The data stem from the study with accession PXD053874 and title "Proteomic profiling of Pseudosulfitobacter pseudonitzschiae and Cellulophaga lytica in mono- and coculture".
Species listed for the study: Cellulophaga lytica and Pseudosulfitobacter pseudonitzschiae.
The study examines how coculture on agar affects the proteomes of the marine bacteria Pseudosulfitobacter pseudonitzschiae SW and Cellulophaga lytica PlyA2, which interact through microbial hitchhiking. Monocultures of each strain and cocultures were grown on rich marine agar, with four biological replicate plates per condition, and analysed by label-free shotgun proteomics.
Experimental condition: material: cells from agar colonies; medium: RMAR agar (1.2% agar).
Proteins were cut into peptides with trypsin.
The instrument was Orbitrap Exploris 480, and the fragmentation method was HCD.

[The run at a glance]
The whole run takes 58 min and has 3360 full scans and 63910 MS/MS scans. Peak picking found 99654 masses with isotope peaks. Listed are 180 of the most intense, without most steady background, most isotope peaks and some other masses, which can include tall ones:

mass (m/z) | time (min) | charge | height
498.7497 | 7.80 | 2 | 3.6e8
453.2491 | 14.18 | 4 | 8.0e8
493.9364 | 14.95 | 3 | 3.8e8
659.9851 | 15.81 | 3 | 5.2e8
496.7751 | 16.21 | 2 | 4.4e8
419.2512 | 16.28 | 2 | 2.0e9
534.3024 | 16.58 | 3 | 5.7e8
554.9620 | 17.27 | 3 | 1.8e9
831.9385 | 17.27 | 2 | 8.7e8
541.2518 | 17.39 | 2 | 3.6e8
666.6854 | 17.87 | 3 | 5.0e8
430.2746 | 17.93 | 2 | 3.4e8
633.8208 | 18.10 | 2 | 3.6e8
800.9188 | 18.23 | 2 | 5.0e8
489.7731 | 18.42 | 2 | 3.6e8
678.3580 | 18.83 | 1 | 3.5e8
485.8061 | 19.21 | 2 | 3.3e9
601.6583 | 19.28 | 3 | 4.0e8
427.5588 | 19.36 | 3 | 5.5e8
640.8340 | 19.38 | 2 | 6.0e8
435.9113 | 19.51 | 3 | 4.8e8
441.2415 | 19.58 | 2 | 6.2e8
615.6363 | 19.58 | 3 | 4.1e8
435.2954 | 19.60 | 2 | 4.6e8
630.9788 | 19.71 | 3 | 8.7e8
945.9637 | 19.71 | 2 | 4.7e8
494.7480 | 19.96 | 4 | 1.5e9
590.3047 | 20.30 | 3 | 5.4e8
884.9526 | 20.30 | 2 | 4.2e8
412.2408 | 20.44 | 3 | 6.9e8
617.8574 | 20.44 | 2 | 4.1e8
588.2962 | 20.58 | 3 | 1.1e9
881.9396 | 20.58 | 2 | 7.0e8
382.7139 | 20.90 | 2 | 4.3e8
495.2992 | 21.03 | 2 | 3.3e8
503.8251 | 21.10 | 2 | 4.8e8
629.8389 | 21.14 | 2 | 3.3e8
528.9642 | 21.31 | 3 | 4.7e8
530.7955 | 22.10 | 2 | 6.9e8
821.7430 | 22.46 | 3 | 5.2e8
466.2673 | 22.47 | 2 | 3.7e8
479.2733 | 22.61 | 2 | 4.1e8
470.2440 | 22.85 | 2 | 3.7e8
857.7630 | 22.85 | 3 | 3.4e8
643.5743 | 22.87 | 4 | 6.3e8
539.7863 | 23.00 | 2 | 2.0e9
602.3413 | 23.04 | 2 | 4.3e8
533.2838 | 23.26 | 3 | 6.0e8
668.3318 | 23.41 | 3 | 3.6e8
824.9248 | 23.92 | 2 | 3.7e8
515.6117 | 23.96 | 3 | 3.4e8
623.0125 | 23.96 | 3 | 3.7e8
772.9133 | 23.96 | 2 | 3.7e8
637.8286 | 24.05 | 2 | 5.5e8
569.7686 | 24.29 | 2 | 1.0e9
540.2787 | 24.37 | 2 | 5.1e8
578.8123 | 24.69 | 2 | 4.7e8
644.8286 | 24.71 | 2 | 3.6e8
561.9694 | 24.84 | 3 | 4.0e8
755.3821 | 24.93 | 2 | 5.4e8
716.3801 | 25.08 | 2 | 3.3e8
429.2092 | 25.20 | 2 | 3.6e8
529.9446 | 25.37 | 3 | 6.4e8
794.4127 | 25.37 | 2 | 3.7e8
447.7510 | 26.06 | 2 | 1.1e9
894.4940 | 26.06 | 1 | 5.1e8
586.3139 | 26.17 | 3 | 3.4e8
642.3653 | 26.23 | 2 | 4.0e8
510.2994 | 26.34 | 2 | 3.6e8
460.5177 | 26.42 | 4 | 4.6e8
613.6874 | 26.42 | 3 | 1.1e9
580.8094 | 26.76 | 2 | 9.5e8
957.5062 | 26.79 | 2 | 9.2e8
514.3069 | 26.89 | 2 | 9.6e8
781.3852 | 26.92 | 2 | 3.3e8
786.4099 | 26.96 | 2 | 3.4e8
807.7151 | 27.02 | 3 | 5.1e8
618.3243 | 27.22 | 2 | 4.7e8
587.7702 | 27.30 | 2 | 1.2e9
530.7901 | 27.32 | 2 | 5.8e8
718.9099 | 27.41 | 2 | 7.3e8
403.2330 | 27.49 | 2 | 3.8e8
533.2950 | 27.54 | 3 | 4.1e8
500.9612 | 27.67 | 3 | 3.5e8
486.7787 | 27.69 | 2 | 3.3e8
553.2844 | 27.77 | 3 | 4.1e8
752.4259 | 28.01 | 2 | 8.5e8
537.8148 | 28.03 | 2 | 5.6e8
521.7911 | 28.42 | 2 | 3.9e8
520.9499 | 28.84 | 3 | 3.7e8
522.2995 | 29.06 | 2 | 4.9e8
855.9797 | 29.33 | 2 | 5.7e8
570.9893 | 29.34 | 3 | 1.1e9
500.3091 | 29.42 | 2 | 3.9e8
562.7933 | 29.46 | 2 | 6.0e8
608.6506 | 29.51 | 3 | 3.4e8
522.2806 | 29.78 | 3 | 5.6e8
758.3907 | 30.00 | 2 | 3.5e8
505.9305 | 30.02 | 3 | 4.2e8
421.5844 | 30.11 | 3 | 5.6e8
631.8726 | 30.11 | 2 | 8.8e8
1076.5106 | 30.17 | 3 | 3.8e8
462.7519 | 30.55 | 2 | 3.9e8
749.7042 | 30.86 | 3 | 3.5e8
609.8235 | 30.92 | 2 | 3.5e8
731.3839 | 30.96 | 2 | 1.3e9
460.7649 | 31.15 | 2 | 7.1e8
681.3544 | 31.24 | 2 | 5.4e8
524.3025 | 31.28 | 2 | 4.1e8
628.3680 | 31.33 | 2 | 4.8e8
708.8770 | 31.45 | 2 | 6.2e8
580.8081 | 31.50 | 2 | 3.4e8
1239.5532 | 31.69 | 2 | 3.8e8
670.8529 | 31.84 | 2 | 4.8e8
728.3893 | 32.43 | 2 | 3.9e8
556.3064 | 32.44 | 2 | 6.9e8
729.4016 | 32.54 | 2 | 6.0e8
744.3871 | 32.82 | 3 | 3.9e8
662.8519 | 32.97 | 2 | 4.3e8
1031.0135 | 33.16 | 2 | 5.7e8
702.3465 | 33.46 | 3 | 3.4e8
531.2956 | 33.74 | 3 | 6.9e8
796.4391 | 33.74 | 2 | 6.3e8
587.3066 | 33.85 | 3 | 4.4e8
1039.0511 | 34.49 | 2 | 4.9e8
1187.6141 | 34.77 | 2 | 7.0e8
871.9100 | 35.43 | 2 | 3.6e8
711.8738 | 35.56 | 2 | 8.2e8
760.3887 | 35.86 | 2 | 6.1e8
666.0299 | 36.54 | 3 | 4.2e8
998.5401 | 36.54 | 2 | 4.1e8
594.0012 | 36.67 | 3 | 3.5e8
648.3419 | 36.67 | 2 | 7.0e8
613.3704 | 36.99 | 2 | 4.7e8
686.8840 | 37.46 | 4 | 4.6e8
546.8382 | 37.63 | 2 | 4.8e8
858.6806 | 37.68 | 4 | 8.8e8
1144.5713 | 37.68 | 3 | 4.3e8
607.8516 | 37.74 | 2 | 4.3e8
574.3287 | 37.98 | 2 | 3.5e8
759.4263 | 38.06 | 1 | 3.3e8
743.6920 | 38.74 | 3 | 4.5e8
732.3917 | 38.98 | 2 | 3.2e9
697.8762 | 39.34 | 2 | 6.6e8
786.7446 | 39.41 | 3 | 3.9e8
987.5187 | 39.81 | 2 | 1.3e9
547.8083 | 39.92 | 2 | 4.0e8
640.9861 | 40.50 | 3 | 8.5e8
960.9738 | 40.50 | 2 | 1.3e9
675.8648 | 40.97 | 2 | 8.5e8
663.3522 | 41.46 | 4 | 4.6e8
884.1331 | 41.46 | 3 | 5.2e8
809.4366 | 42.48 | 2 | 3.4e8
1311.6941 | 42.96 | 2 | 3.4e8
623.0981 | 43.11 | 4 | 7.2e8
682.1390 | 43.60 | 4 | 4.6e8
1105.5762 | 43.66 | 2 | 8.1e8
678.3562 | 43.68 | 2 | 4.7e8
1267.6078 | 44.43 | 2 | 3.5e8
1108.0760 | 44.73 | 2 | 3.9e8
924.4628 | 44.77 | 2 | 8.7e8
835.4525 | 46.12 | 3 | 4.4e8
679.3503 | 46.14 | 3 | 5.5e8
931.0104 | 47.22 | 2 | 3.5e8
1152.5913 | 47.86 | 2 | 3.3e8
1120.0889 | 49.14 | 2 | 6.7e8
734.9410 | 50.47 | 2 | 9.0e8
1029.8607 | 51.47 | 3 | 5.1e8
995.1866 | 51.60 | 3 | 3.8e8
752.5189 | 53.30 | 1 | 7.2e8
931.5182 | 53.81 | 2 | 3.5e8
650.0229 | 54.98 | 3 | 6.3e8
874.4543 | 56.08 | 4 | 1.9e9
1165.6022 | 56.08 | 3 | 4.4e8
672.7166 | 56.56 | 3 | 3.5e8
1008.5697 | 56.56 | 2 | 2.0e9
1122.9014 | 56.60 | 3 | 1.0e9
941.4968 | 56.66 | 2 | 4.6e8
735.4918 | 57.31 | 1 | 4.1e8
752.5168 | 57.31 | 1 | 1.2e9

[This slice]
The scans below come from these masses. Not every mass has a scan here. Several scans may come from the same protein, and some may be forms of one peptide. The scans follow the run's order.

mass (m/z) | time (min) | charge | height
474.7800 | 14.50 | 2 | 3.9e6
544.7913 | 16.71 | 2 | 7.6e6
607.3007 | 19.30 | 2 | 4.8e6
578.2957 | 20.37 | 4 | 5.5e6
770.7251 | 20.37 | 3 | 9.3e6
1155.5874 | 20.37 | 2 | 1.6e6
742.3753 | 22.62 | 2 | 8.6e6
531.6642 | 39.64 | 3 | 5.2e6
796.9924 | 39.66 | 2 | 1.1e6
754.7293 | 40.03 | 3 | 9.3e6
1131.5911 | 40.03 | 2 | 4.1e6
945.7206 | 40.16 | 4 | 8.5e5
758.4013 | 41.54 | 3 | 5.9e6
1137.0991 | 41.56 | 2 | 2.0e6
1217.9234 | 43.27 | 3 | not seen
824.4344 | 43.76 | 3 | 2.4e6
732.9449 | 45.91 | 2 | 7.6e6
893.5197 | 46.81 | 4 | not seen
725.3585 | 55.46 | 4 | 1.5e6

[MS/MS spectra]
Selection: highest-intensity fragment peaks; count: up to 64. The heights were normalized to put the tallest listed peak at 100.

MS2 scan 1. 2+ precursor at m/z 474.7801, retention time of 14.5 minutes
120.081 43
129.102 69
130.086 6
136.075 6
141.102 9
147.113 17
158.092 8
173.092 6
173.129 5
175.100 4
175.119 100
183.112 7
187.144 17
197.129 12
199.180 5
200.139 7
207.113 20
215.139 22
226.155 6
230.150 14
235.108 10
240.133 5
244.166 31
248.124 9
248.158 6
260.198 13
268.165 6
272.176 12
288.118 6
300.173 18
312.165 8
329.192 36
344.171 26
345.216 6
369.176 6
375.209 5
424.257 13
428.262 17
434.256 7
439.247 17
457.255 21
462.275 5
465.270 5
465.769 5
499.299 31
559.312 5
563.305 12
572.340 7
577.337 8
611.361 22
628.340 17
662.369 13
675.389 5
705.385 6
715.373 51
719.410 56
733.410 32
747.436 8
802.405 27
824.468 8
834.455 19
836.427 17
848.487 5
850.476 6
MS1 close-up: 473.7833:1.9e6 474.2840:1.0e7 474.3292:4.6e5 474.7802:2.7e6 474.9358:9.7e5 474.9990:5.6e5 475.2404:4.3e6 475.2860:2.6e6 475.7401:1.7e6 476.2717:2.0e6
Top candidate: TKFNITPK
P(correct): 99%
Peak assignments:
120.081 43 immonium F
129.102 69 y1-H2O
130.086 6 y1-NH3
136.075 6 ?
141.102 9 ?
147.113 17 y1
158.092 8 ?
173.092 6 ?
173.129 5 ?
175.100 4 ?
175.119 100 ?
183.112 7 ?
187.144 17 ?
197.129 12 ?
199.180 5 ?
200.139 7 ?
207.113 20 ?
215.139 22 ?
226.155 6 y2-H2O
230.150 14 b2
235.108 10 ?
240.133 5 ?
244.166 31 y2
248.124 9 ?
248.158 6 ?
260.198 13 ?
268.165 6 ?
272.176 12 ?
288.118 6 ?
300.173 18 ?
312.165 8 ?
329.192 36 ?
344.171 26 ?
345.216 6 y3
369.176 6 ?
375.209 5 ?
424.257 13 y7++
428.262 17 ?
434.256 7 ?
439.247 17 ?
457.255 21 ?
462.275 5 ?
465.270 5 ?
465.769 5 precursor-H2O++
499.299 31 ?
559.312 5 ?
563.305 12 ?
572.340 7 y5
577.337 8 ?
611.361 22 ?
628.340 17 ?
662.369 13 ?
675.389 5 ?
705.385 6 b6
715.373 51 ?
719.410 56 y6
733.410 32 ?
747.436 8 ?
802.405 27 ?
824.468 8 ?
834.455 19 ?
836.427 17 ?
848.487 5 ?
850.476 6 ?

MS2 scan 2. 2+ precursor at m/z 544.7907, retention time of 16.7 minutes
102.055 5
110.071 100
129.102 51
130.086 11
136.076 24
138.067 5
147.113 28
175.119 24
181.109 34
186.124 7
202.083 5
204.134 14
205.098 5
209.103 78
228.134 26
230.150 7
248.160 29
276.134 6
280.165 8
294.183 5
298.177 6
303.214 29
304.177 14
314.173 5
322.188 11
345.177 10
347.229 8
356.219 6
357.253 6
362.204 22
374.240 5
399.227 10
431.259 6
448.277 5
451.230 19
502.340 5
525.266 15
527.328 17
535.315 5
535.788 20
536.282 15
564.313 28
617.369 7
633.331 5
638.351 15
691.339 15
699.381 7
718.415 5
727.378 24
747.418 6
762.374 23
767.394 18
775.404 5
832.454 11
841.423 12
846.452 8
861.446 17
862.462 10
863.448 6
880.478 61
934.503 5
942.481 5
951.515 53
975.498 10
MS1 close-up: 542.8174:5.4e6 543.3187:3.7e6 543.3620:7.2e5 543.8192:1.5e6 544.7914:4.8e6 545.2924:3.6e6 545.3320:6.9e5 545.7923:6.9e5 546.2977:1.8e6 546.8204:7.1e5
Top candidate: HALELYNTK
P(correct): 99%
Peak assignments:
102.055 5 immonium E
110.071 100 immonium H
129.102 51 y1-H2O
130.086 11 y1-NH3
136.076 24 immonium Y
138.067 5 ?
147.113 28 y1
175.119 24 ?
181.109 34 a2
186.124 7 ?
202.083 5 ?
204.134 14 ?
205.098 5 ?
209.103 78 b2
228.134 26 ?
230.150 7 y2-H2O
248.160 29 y2
276.134 6 ?
280.165 8 ?
294.183 5 ?
298.177 6 ?
303.214 29 ?
304.177 14 b3-H2O
314.173 5 int. ALE
322.188 11 b3
345.177 10 y3-NH3
347.229 8 ?
356.219 6 int. LEL
357.253 6 ?
362.204 22 y3
374.240 5 ?
399.227 10 ?
431.259 6 ?
448.277 5 ?
451.230 19 b4
502.340 5 ?
525.266 15 y4
527.328 17 ?
535.315 5 ?
535.788 20 precursor-H2O++
536.282 15 precursor-NH3++
564.313 28 b5
617.369 7 ?
633.331 5 ?
638.351 15 y5
691.339 15 ?
699.381 7 a6
718.415 5 ?
727.378 24 b6
747.418 6 ?
762.374 23 ?
767.394 18 y6
775.404 5 ?
832.454 11 ?
841.423 12 b7
846.452 8 ?
861.446 17 ?
862.462 10 y7-H2O
863.448 6 y7-NH3
880.478 61 y7
934.503 5 ?
942.481 5 ?
951.515 53 y8
975.498 10 ?

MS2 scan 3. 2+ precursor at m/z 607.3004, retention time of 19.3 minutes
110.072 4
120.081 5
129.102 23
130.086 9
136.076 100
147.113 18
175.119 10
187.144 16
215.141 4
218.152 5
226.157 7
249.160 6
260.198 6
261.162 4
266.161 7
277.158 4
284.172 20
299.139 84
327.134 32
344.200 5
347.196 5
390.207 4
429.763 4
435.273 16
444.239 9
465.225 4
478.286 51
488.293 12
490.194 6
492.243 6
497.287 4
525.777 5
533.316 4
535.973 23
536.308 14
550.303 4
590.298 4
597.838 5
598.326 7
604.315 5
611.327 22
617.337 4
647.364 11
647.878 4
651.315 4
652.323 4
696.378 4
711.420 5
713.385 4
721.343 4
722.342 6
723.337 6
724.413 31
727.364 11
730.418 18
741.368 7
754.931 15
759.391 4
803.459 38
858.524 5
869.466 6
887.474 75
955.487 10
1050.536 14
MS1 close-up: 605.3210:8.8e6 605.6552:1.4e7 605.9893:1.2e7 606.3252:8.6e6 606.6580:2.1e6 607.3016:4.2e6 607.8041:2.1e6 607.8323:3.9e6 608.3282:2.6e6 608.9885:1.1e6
Top candidate: YYYLNNVHK
P(correct): 90%
Peak assignments:
110.072 4 immonium H
120.081 5 ?
129.102 23 y1-H2O
130.086 9 y1-NH3
136.076 100 immonium Y
147.113 18 y1
175.119 10 ?
187.144 16 ?
215.141 4 ?
218.152 5 ?
226.157 7 ?
249.160 6 ?
260.198 6 ?
261.162 4 ?
266.161 7 y2-H2O
277.158 4 ?
284.172 20 y2
299.139 84 a2
327.134 32 b2
344.200 5 ?
347.196 5 ?
390.207 4 ?
429.763 4 ?
435.273 16 ?
444.239 9 y7++
465.225 4 ?
478.286 51 ?
488.293 12 ?
490.194 6 b3
492.243 6 ?
497.287 4 y4
525.777 5 y8++
533.316 4 ?
535.973 23 ?
536.308 14 ?
550.303 4 ?
590.298 4 ?
597.838 5 ?
598.326 7 ?
604.315 5 ?
611.327 22 y5
617.337 4 ?
647.364 11 ?
647.878 4 ?
651.315 4 ?
652.323 4 ?
696.378 4 ?
711.420 5 ?
713.385 4 ?
721.343 4 ?
722.342 6 ?
723.337 6 ?
724.413 31 y6
727.364 11 ?
730.418 18 ?
741.368 7 ?
754.931 15 ?
759.391 4 ?
803.459 38 ?
858.524 5 ?
869.466 6 ?
887.474 75 y7
955.487 10 ?
1050.536 14 y8
Another precursor seems to contribute: GSDPKIEPMLK, 2+, precursor 607.83. Ions: y2 260.20, y4 488.29, y5 617.34, b7 727.36, y6 730.42

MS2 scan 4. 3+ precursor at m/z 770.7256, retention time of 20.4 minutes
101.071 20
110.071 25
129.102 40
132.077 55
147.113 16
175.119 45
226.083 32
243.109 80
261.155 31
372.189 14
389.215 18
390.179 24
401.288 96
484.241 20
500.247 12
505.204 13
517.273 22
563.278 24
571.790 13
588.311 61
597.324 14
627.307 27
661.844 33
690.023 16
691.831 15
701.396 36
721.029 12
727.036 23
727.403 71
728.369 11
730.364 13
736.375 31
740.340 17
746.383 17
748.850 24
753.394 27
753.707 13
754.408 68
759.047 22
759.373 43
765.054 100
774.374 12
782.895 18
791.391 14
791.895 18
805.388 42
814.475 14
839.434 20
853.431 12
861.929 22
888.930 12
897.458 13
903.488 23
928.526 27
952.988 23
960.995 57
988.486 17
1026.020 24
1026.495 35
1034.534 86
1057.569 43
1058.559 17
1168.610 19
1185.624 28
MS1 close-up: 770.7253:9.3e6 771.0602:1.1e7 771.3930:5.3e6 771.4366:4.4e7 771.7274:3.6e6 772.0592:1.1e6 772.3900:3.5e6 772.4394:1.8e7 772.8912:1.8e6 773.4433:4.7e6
Top candidate: NQFDKINQHQENLLAQQNK
P(correct): 99%
Peak assignments:
101.071 20 immonium Q
110.071 25 immonium H
129.102 40 y1-H2O
132.077 55 ?
147.113 16 y1
175.119 45 ?
226.083 32 b2-NH3
243.109 80 b2
261.155 31 y2
372.189 14 y3-NH3
389.215 18 y3
390.179 24 b3
401.288 96 ?
484.241 20 ?
500.247 12 y4-NH3
505.204 13 b4
517.273 22 y4
563.278 24 b9++
571.790 13 ?
588.311 61 y5
597.324 14 ?
627.307 27 b10++
661.844 33 y11++
690.023 16 y17+++
691.831 15 b11++
701.396 36 y6
721.029 12 ?
727.036 23 ?
727.403 71 ?
728.369 11 b6-H2O
730.364 13 ?
736.375 31 ?
740.340 17 b12-NH3++
746.383 17 b6
748.850 24 b12++
753.394 27 ?
753.707 13 ?
754.408 68 ?
759.047 22 ?
759.373 43 ?
765.054 100 precursor-NH3+++
774.374 12 y13-NH3++
782.895 18 y13++
791.391 14 ?
791.895 18 ?
805.388 42 b13++
814.475 14 y7
839.434 20 y14++
853.431 12 b14-NH3++
861.929 22 b14++
888.930 12 b15-NH3++
897.458 13 b15++
903.488 23 y15++
928.526 27 y8
952.988 23 ?
960.995 57 y16++
988.486 17 b8
1026.020 24 y17-NH3++
1026.495 35 ?
1034.534 86 y17++
1057.569 43 y9
1058.559 17 ?
1168.610 19 y10-NH3
1185.624 28 y10

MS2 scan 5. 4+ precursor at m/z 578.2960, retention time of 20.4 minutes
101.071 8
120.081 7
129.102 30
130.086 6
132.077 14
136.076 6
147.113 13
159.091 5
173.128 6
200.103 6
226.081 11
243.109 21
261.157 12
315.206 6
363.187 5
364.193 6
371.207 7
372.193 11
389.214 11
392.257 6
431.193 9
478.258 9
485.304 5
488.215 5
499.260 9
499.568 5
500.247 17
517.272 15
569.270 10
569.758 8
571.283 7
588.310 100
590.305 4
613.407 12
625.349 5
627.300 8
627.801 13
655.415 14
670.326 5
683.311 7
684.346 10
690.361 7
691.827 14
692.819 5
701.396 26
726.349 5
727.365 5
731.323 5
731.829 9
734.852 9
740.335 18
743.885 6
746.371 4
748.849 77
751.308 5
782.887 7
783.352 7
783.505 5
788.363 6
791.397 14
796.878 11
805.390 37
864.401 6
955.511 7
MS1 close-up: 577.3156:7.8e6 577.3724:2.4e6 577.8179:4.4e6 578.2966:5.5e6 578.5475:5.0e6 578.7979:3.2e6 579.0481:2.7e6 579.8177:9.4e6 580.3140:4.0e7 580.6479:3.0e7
Same neutral mass as scan 4, at another charge and at about the same time. Recurring here: scan 4's b13++, y1, y2, y3, y4, y5, y6 and y13++.
Top candidate: NQFDKINQHQENLLAQQNK
P(correct): 99%
Peak assignments:
101.071 8 immonium Q
120.081 7 immonium F
129.102 30 y1-H2O
130.086 6 y1-NH3
132.077 14 ?
136.076 6 ?
147.113 13 y1
159.091 5 ?
173.128 6 ?
200.103 6 int. AQ
226.081 11 b2-NH3
243.109 21 b2
261.157 12 y2
315.206 6 ?
363.187 5 ?
364.193 6 ?
371.207 7 y3-H2O
372.193 11 ?
389.214 11 y3
392.257 6 ?
431.193 9 ?
478.258 9 ?
485.304 5 ?
488.215 5 ?
499.260 9 y4-H2O
499.568 5 b12+++
500.247 17 y4-NH3
517.272 15 y4
569.270 10 ?
569.758 8 ?
571.283 7 y5-NH3
588.310 100 y5
590.305 4 ?
613.407 12 ?
625.349 5 ?
627.300 8 b10++
627.801 13 ?
655.415 14 ?
670.326 5 ?
683.311 7 b11-NH3++
684.346 10 ?
690.361 7 ?
691.827 14 b11++
692.819 5 ?
701.396 26 y6
726.349 5 ?
727.365 5 ?
731.323 5 ?
731.829 9 ?
734.852 9 ?
740.335 18 b12-NH3++
743.885 6 ?
746.371 4 ?
748.849 77 b12++
751.308 5 ?
782.887 7 y13++
783.352 7 ?
783.505 5 ?
788.363 6 ?
791.397 14 ?
796.878 11 b13-NH3++
805.390 37 b13++
864.401 6 ?
955.511 7 ?

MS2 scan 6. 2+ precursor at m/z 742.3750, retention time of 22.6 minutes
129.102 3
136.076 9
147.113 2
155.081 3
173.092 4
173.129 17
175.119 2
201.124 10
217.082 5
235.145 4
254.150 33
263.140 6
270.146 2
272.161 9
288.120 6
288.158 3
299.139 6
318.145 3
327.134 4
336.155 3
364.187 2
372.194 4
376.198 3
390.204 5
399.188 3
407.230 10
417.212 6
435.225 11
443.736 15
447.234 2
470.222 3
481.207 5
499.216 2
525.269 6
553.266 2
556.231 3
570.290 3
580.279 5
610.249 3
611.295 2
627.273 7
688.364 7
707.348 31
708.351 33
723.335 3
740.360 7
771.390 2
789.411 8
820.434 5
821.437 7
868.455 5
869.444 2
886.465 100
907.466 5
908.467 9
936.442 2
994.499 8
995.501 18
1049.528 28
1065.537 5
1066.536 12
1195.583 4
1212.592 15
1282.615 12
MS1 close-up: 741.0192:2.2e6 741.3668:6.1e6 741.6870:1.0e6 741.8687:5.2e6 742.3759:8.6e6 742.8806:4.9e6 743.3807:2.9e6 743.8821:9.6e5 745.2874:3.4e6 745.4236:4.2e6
Top candidate: ATVYYPTGGNEAIK
P(correct): 99%
Peak assignments:
129.102 3 y1-H2O
136.076 9 immonium Y
147.113 2 y1
155.081 3 b2-H2O
173.092 4 b2
173.129 17 int. TV-CO
175.119 2 ?
201.124 10 int. TV
217.082 5 ?
235.145 4 int. VY-CO
254.150 33 b3-H2O
263.140 6 int. VY
270.146 2 ?
272.161 9 b3
288.120 6 ?
288.158 3 ?
299.139 6 int. YY-CO
318.145 3 ?
327.134 4 int. YY
336.155 3 ?
364.187 2 int. TVY
372.194 4 ?
376.198 3 ?
390.204 5 ?
399.188 3 ?
407.230 10 a4
417.212 6 b4-H2O
435.225 11 b4
443.736 15 y9++
447.234 2 ?
470.222 3 ?
481.207 5 ?
499.216 2 ?
525.269 6 y10++
553.266 2 ?
556.231 3 ?
570.290 3 ?
580.279 5 b5-H2O
610.249 3 ?
611.295 2 ?
627.273 7 ?
688.364 7 y7
707.348 31 ?
708.351 33 ?
723.335 3 ?
740.360 7 ?
771.390 2 ?
789.411 8 y8
820.434 5 ?
821.437 7 ?
868.455 5 y9-H2O
869.444 2 y9-NH3
886.465 100 y9
907.466 5 ?
908.467 9 ?
936.442 2 ?
994.499 8 ?
995.501 18 ?
1049.528 28 y10
1065.537 5 ?
1066.536 12 ?
1195.583 4 ?
1212.592 15 y11
1282.615 12 ?

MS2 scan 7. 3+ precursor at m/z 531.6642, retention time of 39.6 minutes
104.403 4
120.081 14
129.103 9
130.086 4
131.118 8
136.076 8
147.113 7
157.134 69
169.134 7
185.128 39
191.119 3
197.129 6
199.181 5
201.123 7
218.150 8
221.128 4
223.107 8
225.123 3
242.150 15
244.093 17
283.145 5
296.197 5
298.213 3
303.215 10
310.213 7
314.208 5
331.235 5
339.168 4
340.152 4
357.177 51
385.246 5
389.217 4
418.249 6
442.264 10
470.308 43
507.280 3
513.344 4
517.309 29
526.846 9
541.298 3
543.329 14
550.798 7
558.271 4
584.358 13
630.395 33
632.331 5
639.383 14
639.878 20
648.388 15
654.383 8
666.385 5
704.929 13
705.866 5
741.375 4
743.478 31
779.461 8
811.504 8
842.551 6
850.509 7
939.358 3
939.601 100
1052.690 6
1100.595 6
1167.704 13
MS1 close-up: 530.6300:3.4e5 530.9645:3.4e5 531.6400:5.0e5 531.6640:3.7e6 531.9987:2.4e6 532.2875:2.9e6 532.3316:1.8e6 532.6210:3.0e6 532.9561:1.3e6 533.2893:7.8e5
Top candidate: ALLQDIPVLIVDRK
P(correct): 99%
Peak assignments:
104.403 4 ?
120.081 14 ?
129.103 9 y1-H2O
130.086 4 y1-NH3
131.118 8 ?
136.076 8 ?
147.113 7 y1
157.134 69 a2
169.134 7 int. PV-CO
185.128 39 b2
191.119 3 ?
197.129 6 int. PV
199.181 5 ?
201.123 7 ?
218.150 8 ?
221.128 4 ?
223.107 8 ?
225.123 3 ?
242.150 15 int. LQ
244.093 17 int. QD
283.145 5 ?
296.197 5 ?
298.213 3 b3
303.215 10 y2
310.213 7 int. IPV
314.208 5 ?
331.235 5 ?
339.168 4 ?
340.152 4 ?
357.177 51 int. LQD
385.246 5 ?
389.217 4 ?
418.249 6 ?
442.264 10 ?
470.308 43 y8++
507.280 3 ?
513.344 4 ?
517.309 29 y4
526.846 9 y9++
541.298 3 b5
543.329 14 ?
550.798 7 ?
558.271 4 ?
584.358 13 y10++
630.395 33 y5
632.331 5 ?
639.383 14 y11-H2O++
639.878 20 y11-NH3++
648.388 15 y11++
654.383 8 b6
666.385 5 ?
704.929 13 y12++
705.866 5 ?
741.375 4 ?
743.478 31 y6
779.461 8 ?
811.504 8 ?
842.551 6 y7
850.509 7 b8
939.358 3 ?
939.601 100 y8
1052.690 6 y9
1100.595 6 ?
1167.704 13 y10

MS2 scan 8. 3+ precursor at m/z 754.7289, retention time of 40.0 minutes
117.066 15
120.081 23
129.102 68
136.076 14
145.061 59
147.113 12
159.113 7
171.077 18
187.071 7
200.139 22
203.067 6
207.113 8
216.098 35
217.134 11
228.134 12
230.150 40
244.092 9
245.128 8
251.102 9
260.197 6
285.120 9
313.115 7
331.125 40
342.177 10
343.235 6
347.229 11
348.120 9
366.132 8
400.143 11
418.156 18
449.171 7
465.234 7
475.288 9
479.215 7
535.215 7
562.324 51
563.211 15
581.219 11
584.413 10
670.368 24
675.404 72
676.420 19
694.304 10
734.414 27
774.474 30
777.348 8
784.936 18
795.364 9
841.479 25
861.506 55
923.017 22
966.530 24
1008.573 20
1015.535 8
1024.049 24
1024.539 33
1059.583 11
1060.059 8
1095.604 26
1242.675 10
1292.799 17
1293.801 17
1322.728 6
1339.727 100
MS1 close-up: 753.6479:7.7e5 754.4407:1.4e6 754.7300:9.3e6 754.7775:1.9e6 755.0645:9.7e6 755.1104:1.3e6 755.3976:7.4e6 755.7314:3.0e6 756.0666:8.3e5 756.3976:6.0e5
Top candidate: SGADSYLTKPFSFSVLSQSIK
P(correct): 99%
Peak assignments:
117.066 15 a2
120.081 23 immonium F
129.102 68 y1-H2O
136.076 14 immonium Y
145.061 59 b2
147.113 12 y1
159.113 7 ?
171.077 18 ?
187.071 7 int. AD
200.139 22 ?
203.067 6 int. DS
207.113 8 ?
216.098 35 b3
217.134 11 int. PF-CO
228.134 12 ?
230.150 40 int. TK
244.092 9 int. GAD
245.128 8 int. PF
251.102 9 int. SY
260.197 6 y2
285.120 9 ?
313.115 7 b4-H2O
331.125 40 b4
342.177 10 ?
343.235 6 int. LTK
347.229 11 y3
348.120 9 int. DSY-H2O
366.132 8 int. DSY
400.143 11 b5-H2O
418.156 18 b5
449.171 7 ?
465.234 7 int. SYLT
475.288 9 y4
479.215 7 int. DSYL
535.215 7 ?
562.324 51 y5
563.211 15 b6-H2O
581.219 11 b6
584.413 10 ?
670.368 24 y12++
675.404 72 y6
676.420 19 ?
694.304 10 b7
734.414 27 y13++
774.474 30 y7
777.348 8 b8-H2O
784.936 18 y14++
795.364 9 ?
841.479 25 y15++
861.506 55 y8
923.017 22 y16++
966.530 24 y17++
1008.573 20 y9
1015.535 8 y18-NH3++
1024.049 24 y18++
1024.539 33 ?
1059.583 11 ?
1060.059 8 ?
1095.604 26 y10
1242.675 10 y11
1292.799 17 ?
1293.801 17 ?
1322.728 6 ?
1339.727 100 y12

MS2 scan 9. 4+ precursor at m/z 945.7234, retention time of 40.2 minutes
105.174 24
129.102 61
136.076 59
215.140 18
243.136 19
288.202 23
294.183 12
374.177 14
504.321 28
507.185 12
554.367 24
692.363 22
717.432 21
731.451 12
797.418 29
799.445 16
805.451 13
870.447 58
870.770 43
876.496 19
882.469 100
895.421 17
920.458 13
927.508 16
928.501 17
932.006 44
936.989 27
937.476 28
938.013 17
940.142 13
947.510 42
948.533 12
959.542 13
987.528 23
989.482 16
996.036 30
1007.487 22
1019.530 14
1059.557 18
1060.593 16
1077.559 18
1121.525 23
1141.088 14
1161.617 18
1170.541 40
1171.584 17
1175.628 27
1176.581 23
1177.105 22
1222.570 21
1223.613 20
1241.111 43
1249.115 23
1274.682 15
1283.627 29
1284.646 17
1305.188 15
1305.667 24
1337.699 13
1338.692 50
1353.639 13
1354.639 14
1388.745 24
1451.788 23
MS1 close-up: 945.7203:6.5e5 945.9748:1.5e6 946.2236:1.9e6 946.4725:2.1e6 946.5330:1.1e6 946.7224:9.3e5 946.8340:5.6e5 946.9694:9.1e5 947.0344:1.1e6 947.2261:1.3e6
Top candidate: KIDGQNYTSYIGGDNYQVGINAANYIAALSSNKEK
P(correct): 90%
Peak assignments:
105.174 24 ?
129.102 61 y1-H2O
136.076 59 immonium Y
215.140 18 ?
243.136 19 ?
288.202 23 ?
294.183 12 ?
374.177 14 ?
504.321 28 ?
507.185 12 ?
554.367 24 ?
692.363 22 y6
717.432 21 ?
731.451 12 ?
797.418 29 y15++
799.445 16 ?
805.451 13 y7
870.447 58 ?
870.770 43 y25+++
876.496 19 ?
882.469 100 y17++
895.421 17 b16++
920.458 13 b8
927.508 16 ?
928.501 17 ?
932.006 44 y18++
936.989 27 ?
937.476 28 ?
938.013 17 ?
940.142 13 ?
947.510 42 y9
948.533 12 ?
959.542 13 ?
987.528 23 y19-NH3++
989.482 16 b9-H2O
996.036 30 y19++
1007.487 22 b9
1019.530 14 ?
1059.557 18 ?
1060.593 16 y10
1077.559 18 y20++
1121.525 23 ?
1141.088 14 ?
1161.617 18 ?
1170.541 40 b10
1171.584 17 ?
1175.628 27 ?
1176.581 23 ?
1177.105 22 ?
1222.570 21 ?
1223.613 20 ?
1241.111 43 ?
1249.115 23 y24++
1274.682 15 ?
1283.627 29 b11
1284.646 17 ?
1305.188 15 ?
1305.667 24 y25++
1337.699 13 y12
1338.692 50 ?
1353.639 13 ?
1354.639 14 ?
1388.745 24 ?
1451.788 23 ?
Another precursor seems to contribute: KAQLLYSEIDLNPLFK, 2+, precursor 946.53. Ions: y2 294.18, y4 504.32, b5 554.37, b6 717.43, y6 731.45, b10 1161.62, y10 1175.63, y11 1338.69, b12 1388.75, y12 1451.79

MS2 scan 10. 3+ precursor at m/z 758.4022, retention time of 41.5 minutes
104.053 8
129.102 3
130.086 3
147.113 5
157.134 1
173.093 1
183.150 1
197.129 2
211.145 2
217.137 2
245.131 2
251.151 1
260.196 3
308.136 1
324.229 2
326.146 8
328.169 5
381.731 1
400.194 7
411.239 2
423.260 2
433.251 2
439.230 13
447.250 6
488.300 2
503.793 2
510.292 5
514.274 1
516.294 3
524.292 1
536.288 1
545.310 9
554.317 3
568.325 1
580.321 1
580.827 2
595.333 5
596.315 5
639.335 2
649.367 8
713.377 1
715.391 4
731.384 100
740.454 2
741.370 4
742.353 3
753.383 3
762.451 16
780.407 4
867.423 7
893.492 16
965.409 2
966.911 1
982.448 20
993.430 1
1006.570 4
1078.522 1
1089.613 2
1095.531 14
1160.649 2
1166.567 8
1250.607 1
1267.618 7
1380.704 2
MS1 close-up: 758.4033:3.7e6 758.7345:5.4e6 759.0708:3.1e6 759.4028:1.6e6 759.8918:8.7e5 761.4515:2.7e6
Top candidate: TSHIPIIMLTALDNNESYIK
P(correct): 99%
Peak assignments:
104.053 8 immonium M
129.102 3 y1-H2O
130.086 3 y1-NH3
147.113 5 y1
157.134 1 ?
173.093 1 int. TA
183.150 1 int. IP-CO
197.129 2 ?
211.145 2 int. IP
217.137 2 int. IM-CO
245.131 2 int. IM
251.151 1 int. HI
260.196 3 y2
308.136 1 b3-H2O
324.229 2 int. IPI
326.146 8 b3
328.169 5 ?
381.731 1 b7++
400.194 7 ?
411.239 2 ?
423.260 2 y3
433.251 2 ?
439.230 13 b4
447.250 6 b8++
488.300 2 ?
503.793 2 b9++
510.292 5 y4
514.274 1 ?
516.294 3 ?
524.292 1 ?
536.288 1 b5
545.310 9 b10-H2O++
554.317 3 b10++
568.325 1 ?
580.321 1 ?
580.827 2 b11-H2O++
595.333 5 ?
596.315 5 ?
639.335 2 y5
649.367 8 b6
713.377 1 ?
715.391 4 ?
731.384 100 ?
740.454 2 ?
741.370 4 ?
742.353 3 ?
753.383 3 y6
762.451 16 b7
780.407 4 ?
867.423 7 y7
893.492 16 b8
965.409 2 ?
966.911 1 ?
982.448 20 y8
993.430 1 ?
1006.570 4 b9
1078.522 1 ?
1089.613 2 b10-H2O
1095.531 14 y9
1160.649 2 b11-H2O
1166.567 8 y10
1250.607 1 ?
1267.618 7 y11
1380.704 2 y12

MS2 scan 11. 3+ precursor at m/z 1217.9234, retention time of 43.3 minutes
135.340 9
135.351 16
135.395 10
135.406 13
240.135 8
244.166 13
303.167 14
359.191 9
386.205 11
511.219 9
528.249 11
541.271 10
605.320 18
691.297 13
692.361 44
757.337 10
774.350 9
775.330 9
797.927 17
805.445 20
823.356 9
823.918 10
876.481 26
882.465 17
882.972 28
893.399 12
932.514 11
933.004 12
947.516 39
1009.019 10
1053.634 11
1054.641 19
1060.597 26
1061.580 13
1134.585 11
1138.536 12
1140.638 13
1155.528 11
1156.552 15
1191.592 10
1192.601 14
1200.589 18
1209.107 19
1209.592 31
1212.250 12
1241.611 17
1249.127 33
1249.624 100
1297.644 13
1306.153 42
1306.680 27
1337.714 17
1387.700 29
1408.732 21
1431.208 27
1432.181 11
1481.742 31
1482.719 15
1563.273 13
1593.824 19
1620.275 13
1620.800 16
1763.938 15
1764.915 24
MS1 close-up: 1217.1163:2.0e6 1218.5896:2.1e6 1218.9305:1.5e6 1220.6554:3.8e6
Relative to scan 9, the neutral mass is about 128.12 Da lighter. The peaks in common include that scan's y6, y7, y9, y10, y12, y17++ and y24++. Shifted by that mass: that scan's b11 to 1155.53 (b10 here).
Top candidate: IDGQNYTSYIGGDNYQVGINAANYIAALSSNKEK
P(correct): 90%
Peak assignments:
135.340 9 ?
135.351 16 ?
135.395 10 ?
135.406 13 ?
240.135 8 ?
244.166 13 ?
303.167 14 y5++
359.191 9 int. ALSS
386.205 11 ?
511.219 9 b5-NH3
528.249 11 b5
541.271 10 ?
605.320 18 y5
691.297 13 b6
692.361 44 y6
757.337 10 ?
774.350 9 b7-H2O
775.330 9 b7-NH3
797.927 17 ?
805.445 20 y7
823.356 9 ?
823.918 10 ?
876.481 26 y8
882.465 17 y17++
882.972 28 y17++ M+1
893.399 12 ?
932.514 11 ?
933.004 12 ?
947.516 39 y9
1009.019 10 ?
1053.634 11 ?
1054.641 19 ?
1060.597 26 y10
1061.580 13 ?
1134.585 11 y21++
1138.536 12 ?
1140.638 13 ?
1155.528 11 b10
1156.552 15 ?
1191.592 10 ?
1192.601 14 ?
1200.589 18 ?
1209.107 19 ?
1209.592 31 ?
1212.250 12 precursor-NH3+++
1241.611 17 ?
1249.127 33 y24++
1249.624 100 ?
1297.644 13 ?
1306.153 42 ?
1306.680 27 ?
1337.714 17 y12
1387.700 29 ?
1408.732 21 y13
1431.208 27 ?
1432.181 11 ?
1481.742 31 ?
1482.719 15 ?
1563.273 13 ?
1593.824 19 y15
1620.275 13 ?
1620.800 16 ?
1763.938 15 y17
1764.915 24 ?

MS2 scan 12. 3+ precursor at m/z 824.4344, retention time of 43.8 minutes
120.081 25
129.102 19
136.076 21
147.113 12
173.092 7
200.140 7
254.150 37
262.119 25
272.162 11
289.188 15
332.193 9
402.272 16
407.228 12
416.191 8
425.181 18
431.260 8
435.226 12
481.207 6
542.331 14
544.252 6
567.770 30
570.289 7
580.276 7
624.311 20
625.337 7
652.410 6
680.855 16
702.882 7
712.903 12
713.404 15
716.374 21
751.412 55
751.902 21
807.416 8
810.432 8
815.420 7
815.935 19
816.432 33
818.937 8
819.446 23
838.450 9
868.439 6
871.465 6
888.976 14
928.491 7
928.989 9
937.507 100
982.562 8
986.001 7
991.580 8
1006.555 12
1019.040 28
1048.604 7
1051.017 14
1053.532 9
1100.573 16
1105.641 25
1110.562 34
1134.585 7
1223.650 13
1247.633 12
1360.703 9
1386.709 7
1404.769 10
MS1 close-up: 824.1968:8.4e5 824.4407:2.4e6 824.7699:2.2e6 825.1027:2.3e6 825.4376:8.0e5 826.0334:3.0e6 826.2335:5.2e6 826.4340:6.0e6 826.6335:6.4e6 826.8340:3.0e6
Compared with scan 6, the neutral mass is about 987.55 Da heavier. Shared peaks include scan 6's b2, b3, b4 and y1. Shifted by that mass, divided by the ion's charge: that scan's y9++ to 937.51 (y18++ here), y10++ to 1019.04 (y19++ here).
Top candidate: ATVYYPTGGNEAIKYAIDIVQGK
P(correct): 99%
Peak assignments:
120.081 25 ?
129.102 19 y1-H2O
136.076 21 immonium Y
147.113 12 y1
173.092 7 b2
200.140 7 ?
254.150 37 b3-H2O
262.119 25 ?
272.162 11 b3
289.188 15 ?
332.193 9 y3
402.272 16 ?
407.228 12 a4
416.191 8 ?
425.181 18 ?
431.260 8 y4
435.226 12 b4
481.207 6 ?
542.331 14 ?
544.252 6 ?
567.770 30 ?
570.289 7 ?
580.276 7 b5-H2O
624.311 20 ?
625.337 7 ?
652.410 6 ?
680.855 16 ?
702.882 7 ?
712.903 12 ?
713.404 15 ?
716.374 21 ?
751.412 55 ?
751.902 21 ?
807.416 8 ?
810.432 8 ?
815.420 7 ?
815.935 19 ?
816.432 33 ?
818.937 8 ?
819.446 23 ?
838.450 9 y16++
868.439 6 ?
871.465 6 ?
888.976 14 y17++
928.491 7 y18-H2O++
928.989 9 y18-NH3++
937.507 100 y18++
982.562 8 ?
986.001 7 ?
991.580 8 ?
1006.555 12 y9
1019.040 28 y19++
1048.604 7 ?
1051.017 14 ?
1053.532 9 ?
1100.573 16 y20++
1105.641 25 ?
1110.562 34 ?
1134.585 7 b21++
1223.650 13 ?
1247.633 12 ?
1360.703 9 ?
1386.709 7 ?
1404.769 10 ?

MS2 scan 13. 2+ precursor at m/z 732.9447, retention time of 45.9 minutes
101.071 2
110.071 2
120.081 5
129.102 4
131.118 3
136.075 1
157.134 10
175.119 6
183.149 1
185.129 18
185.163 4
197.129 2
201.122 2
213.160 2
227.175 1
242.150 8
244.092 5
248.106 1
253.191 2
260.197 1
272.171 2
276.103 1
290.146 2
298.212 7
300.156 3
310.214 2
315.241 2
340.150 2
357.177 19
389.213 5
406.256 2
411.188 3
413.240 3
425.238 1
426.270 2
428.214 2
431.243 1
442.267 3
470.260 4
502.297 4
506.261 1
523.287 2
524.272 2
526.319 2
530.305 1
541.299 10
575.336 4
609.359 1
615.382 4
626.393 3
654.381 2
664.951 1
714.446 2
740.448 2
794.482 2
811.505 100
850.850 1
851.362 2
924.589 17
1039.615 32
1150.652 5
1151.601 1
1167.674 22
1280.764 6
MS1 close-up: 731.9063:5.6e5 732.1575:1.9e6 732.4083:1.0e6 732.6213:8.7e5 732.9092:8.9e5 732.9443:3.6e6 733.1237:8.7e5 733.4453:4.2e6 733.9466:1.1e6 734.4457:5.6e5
Compared with scan 7, this peptide measures about 128.10 Da lighter. Recurring here: scan 7's b2, b3, b5 and b6. Moved by the same mass: that scan's y2 to 175.12 (y1 here), y4 to 389.21 (y3 here), y5 to 502.30 (y4 here), y6 to 615.38 (y5 here), y7 to 714.45 (y6 here).
Top candidate: ALLQDIPVLIVDR
P(correct): 99%
Peak assignments:
101.071 2 immonium Q
110.071 2 ?
120.081 5 ?
129.102 4 ?
131.118 3 ?
136.075 1 ?
157.134 10 a2
175.119 6 y1
183.149 1 ?
185.129 18 b2
185.163 4 int. VL-CO
197.129 2 int. PV
201.122 2 ?
213.160 2 int. VL
227.175 1 int. LL
242.150 8 int. LQ
244.092 5 int. QD
248.106 1 ?
253.191 2 ?
260.197 1 ?
272.171 2 ?
276.103 1 ?
290.146 2 y2
298.212 7 b3
300.156 3 ?
310.214 2 int. IPV
315.241 2 ?
340.150 2 ?
357.177 19 int. LQD
389.213 5 y3
406.256 2 y7++
411.188 3 ?
413.240 3 ?
425.238 1 int. DIPV
426.270 2 b4
428.214 2 ?
431.243 1 ?
442.267 3 ?
470.260 4 int. LLQD
502.297 4 y4
506.261 1 ?
523.287 2 b5-H2O
524.272 2 b5-NH3
526.319 2 ?
530.305 1 ?
541.299 10 b5
575.336 4 y10-H2O++
609.359 1 ?
615.382 4 y5
626.393 3 ?
654.381 2 b6
664.951 1 ?
714.446 2 y6
740.448 2 ?
794.482 2 y7-NH3
811.505 100 y7
850.850 1 ?
851.362 2 ?
924.589 17 y8
1039.615 32 y9
1150.652 5 y10-NH3
1151.601 1 ?
1167.674 22 y10
1280.764 6 y11

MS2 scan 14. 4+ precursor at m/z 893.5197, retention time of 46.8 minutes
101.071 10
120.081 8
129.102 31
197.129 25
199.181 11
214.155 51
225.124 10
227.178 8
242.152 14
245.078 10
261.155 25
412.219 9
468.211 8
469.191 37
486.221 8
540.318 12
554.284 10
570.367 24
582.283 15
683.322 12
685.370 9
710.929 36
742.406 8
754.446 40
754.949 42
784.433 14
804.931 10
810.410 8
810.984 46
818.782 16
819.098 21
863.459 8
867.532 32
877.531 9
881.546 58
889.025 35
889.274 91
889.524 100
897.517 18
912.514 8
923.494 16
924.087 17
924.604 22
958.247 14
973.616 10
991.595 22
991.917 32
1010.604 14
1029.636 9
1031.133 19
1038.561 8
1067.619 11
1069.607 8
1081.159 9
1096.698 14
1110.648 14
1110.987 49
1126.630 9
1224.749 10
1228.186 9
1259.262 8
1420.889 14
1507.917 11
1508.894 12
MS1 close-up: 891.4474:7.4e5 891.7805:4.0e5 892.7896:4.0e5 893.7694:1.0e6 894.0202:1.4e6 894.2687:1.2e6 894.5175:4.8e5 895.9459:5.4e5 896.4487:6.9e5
Top candidate: QIEDITQLINDKVDVLIISPVQSKPITPLVNK
P(correct): 99%
Peak assignments:
101.071 10 a1
120.081 8 ?
129.102 31 y1-H2O
197.129 25 int. PV
199.181 11 int. LI-CO
214.155 51 a2
225.124 10 b2-NH3
227.178 8 int. LI
242.152 14 b2
245.078 10 int. ED
261.155 25 y2
412.219 9 int. SPVQ
468.211 8 b4-H2O
469.191 37 b4-NH3
486.221 8 b4
540.318 12 y10-NH3++
554.284 10 ?
570.367 24 y5
582.283 15 b5-NH3
683.322 12 b6-NH3
685.370 9 ?
710.929 36 y13++
742.406 8 ?
754.446 40 y14++
754.949 42 y14++ M+1
784.433 14 ?
804.931 10 b14-NH3++
810.410 8 b7-H2O
810.984 46 y15++
818.782 16 ?
819.098 21 ?
863.459 8 ?
867.532 32 y16++
877.531 9 y24+++
881.546 58 y8
889.025 35 precursor-H2O++++
889.274 91 precursor-NH3++++
889.524 100 precursor-NH3++++ M+1
897.517 18 b24+++
912.514 8 ?
923.494 16 b8-H2O
924.087 17 y17++
924.604 22 ?
958.247 14 ?
973.616 10 y18++
991.595 22 y27+++
991.917 32 ?
1010.604 14 ?
1029.636 9 ?
1031.133 19 y19++
1038.561 8 ?
1067.619 11 y29+++
1069.607 8 ?
1081.159 9 ?
1096.698 14 y10
1110.648 14 y30+++
1110.987 49 y30+++ M+1
1126.630 9 ?
1224.749 10 y11
1228.186 9 ?
1259.262 8 y23++
1420.889 14 y13
1507.917 11 y14
1508.894 12 ?

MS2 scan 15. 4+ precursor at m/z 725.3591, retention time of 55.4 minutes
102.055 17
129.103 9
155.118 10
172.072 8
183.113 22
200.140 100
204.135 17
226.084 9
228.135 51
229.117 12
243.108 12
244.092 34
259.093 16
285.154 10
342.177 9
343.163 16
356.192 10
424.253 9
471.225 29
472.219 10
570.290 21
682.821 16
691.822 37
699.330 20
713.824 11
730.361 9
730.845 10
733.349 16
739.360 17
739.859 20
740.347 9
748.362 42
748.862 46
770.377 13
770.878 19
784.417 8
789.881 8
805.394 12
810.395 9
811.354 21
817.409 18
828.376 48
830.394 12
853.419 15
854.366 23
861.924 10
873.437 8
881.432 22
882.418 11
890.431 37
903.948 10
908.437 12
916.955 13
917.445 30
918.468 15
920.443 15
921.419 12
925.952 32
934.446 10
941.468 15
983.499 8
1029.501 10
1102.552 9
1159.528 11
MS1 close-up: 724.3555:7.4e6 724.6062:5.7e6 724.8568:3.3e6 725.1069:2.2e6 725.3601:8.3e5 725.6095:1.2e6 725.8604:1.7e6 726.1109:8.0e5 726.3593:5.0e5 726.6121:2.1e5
Top candidate: no reliable match

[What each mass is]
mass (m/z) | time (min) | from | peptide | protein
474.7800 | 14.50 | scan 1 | TKFNITPK | histidine kinase (F0RI01)
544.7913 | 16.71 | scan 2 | HALELYNTK | histidine kinase (F0RI01)
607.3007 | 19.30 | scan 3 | YYYLNNVHK | histidine kinase (F0RI01)
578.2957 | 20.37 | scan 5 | NQFDKINQHQENLLAQQNK | histidine kinase (F0RI01)
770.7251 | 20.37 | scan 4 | NQFDKINQHQENLLAQQNK | histidine kinase (F0RI01)
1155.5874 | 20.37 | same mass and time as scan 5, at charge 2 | NQFDKINQHQENLLAQQNK | histidine kinase (F0RI01)
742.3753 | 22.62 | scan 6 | ATVYYPTGGNEAIK | histidine kinase (F0RI01)
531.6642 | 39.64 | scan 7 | ALLQDIPVLIVDRK | histidine kinase (F0RI01)
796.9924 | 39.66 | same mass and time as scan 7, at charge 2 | ALLQDIPVLIVDRK | histidine kinase (F0RI01)
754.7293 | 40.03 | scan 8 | SGADSYLTKPFSFSVLSQSIK | histidine kinase (F0RI01)
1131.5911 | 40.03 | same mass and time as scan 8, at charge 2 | SGADSYLTKPFSFSVLSQSIK | histidine kinase (F0RI01)
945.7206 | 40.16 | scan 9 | KIDGQNYTSYIGGDNYQVGINAANYIAALSSNKEK | histidine kinase (F0RI01)
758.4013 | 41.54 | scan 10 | TSHIPIIMLTALDNNESYIK | histidine kinase (F0RI01)
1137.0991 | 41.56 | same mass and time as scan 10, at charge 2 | TSHIPIIMLTALDNNESYIK | histidine kinase (F0RI01)
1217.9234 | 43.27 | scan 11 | IDGQNYTSYIGGDNYQVGINAANYIAALSSNKEK | histidine kinase (F0RI01)
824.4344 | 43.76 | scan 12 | ATVYYPTGGNEAIKYAIDIVQGK | histidine kinase (F0RI01)
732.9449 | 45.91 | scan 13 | ALLQDIPVLIVDR | histidine kinase (F0RI01)
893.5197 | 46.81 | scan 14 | QIEDITQLINDKVDVLIISPVQSKPITPLVNK | histidine kinase (F0RI01)
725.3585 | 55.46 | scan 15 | unknown | -

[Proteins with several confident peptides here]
- Scans 1, 2, 3, 4, 5, 6, 7, 8, 9, 10, 11, 12, 13 and 14: 13 peptides of histidine kinase (Celly_2465, F0RI01). These scans cover residues 78-157, 269-291, 314-332, 376-384, 740-759, 763-783, 794-802 and 905-912 of its 925 residues.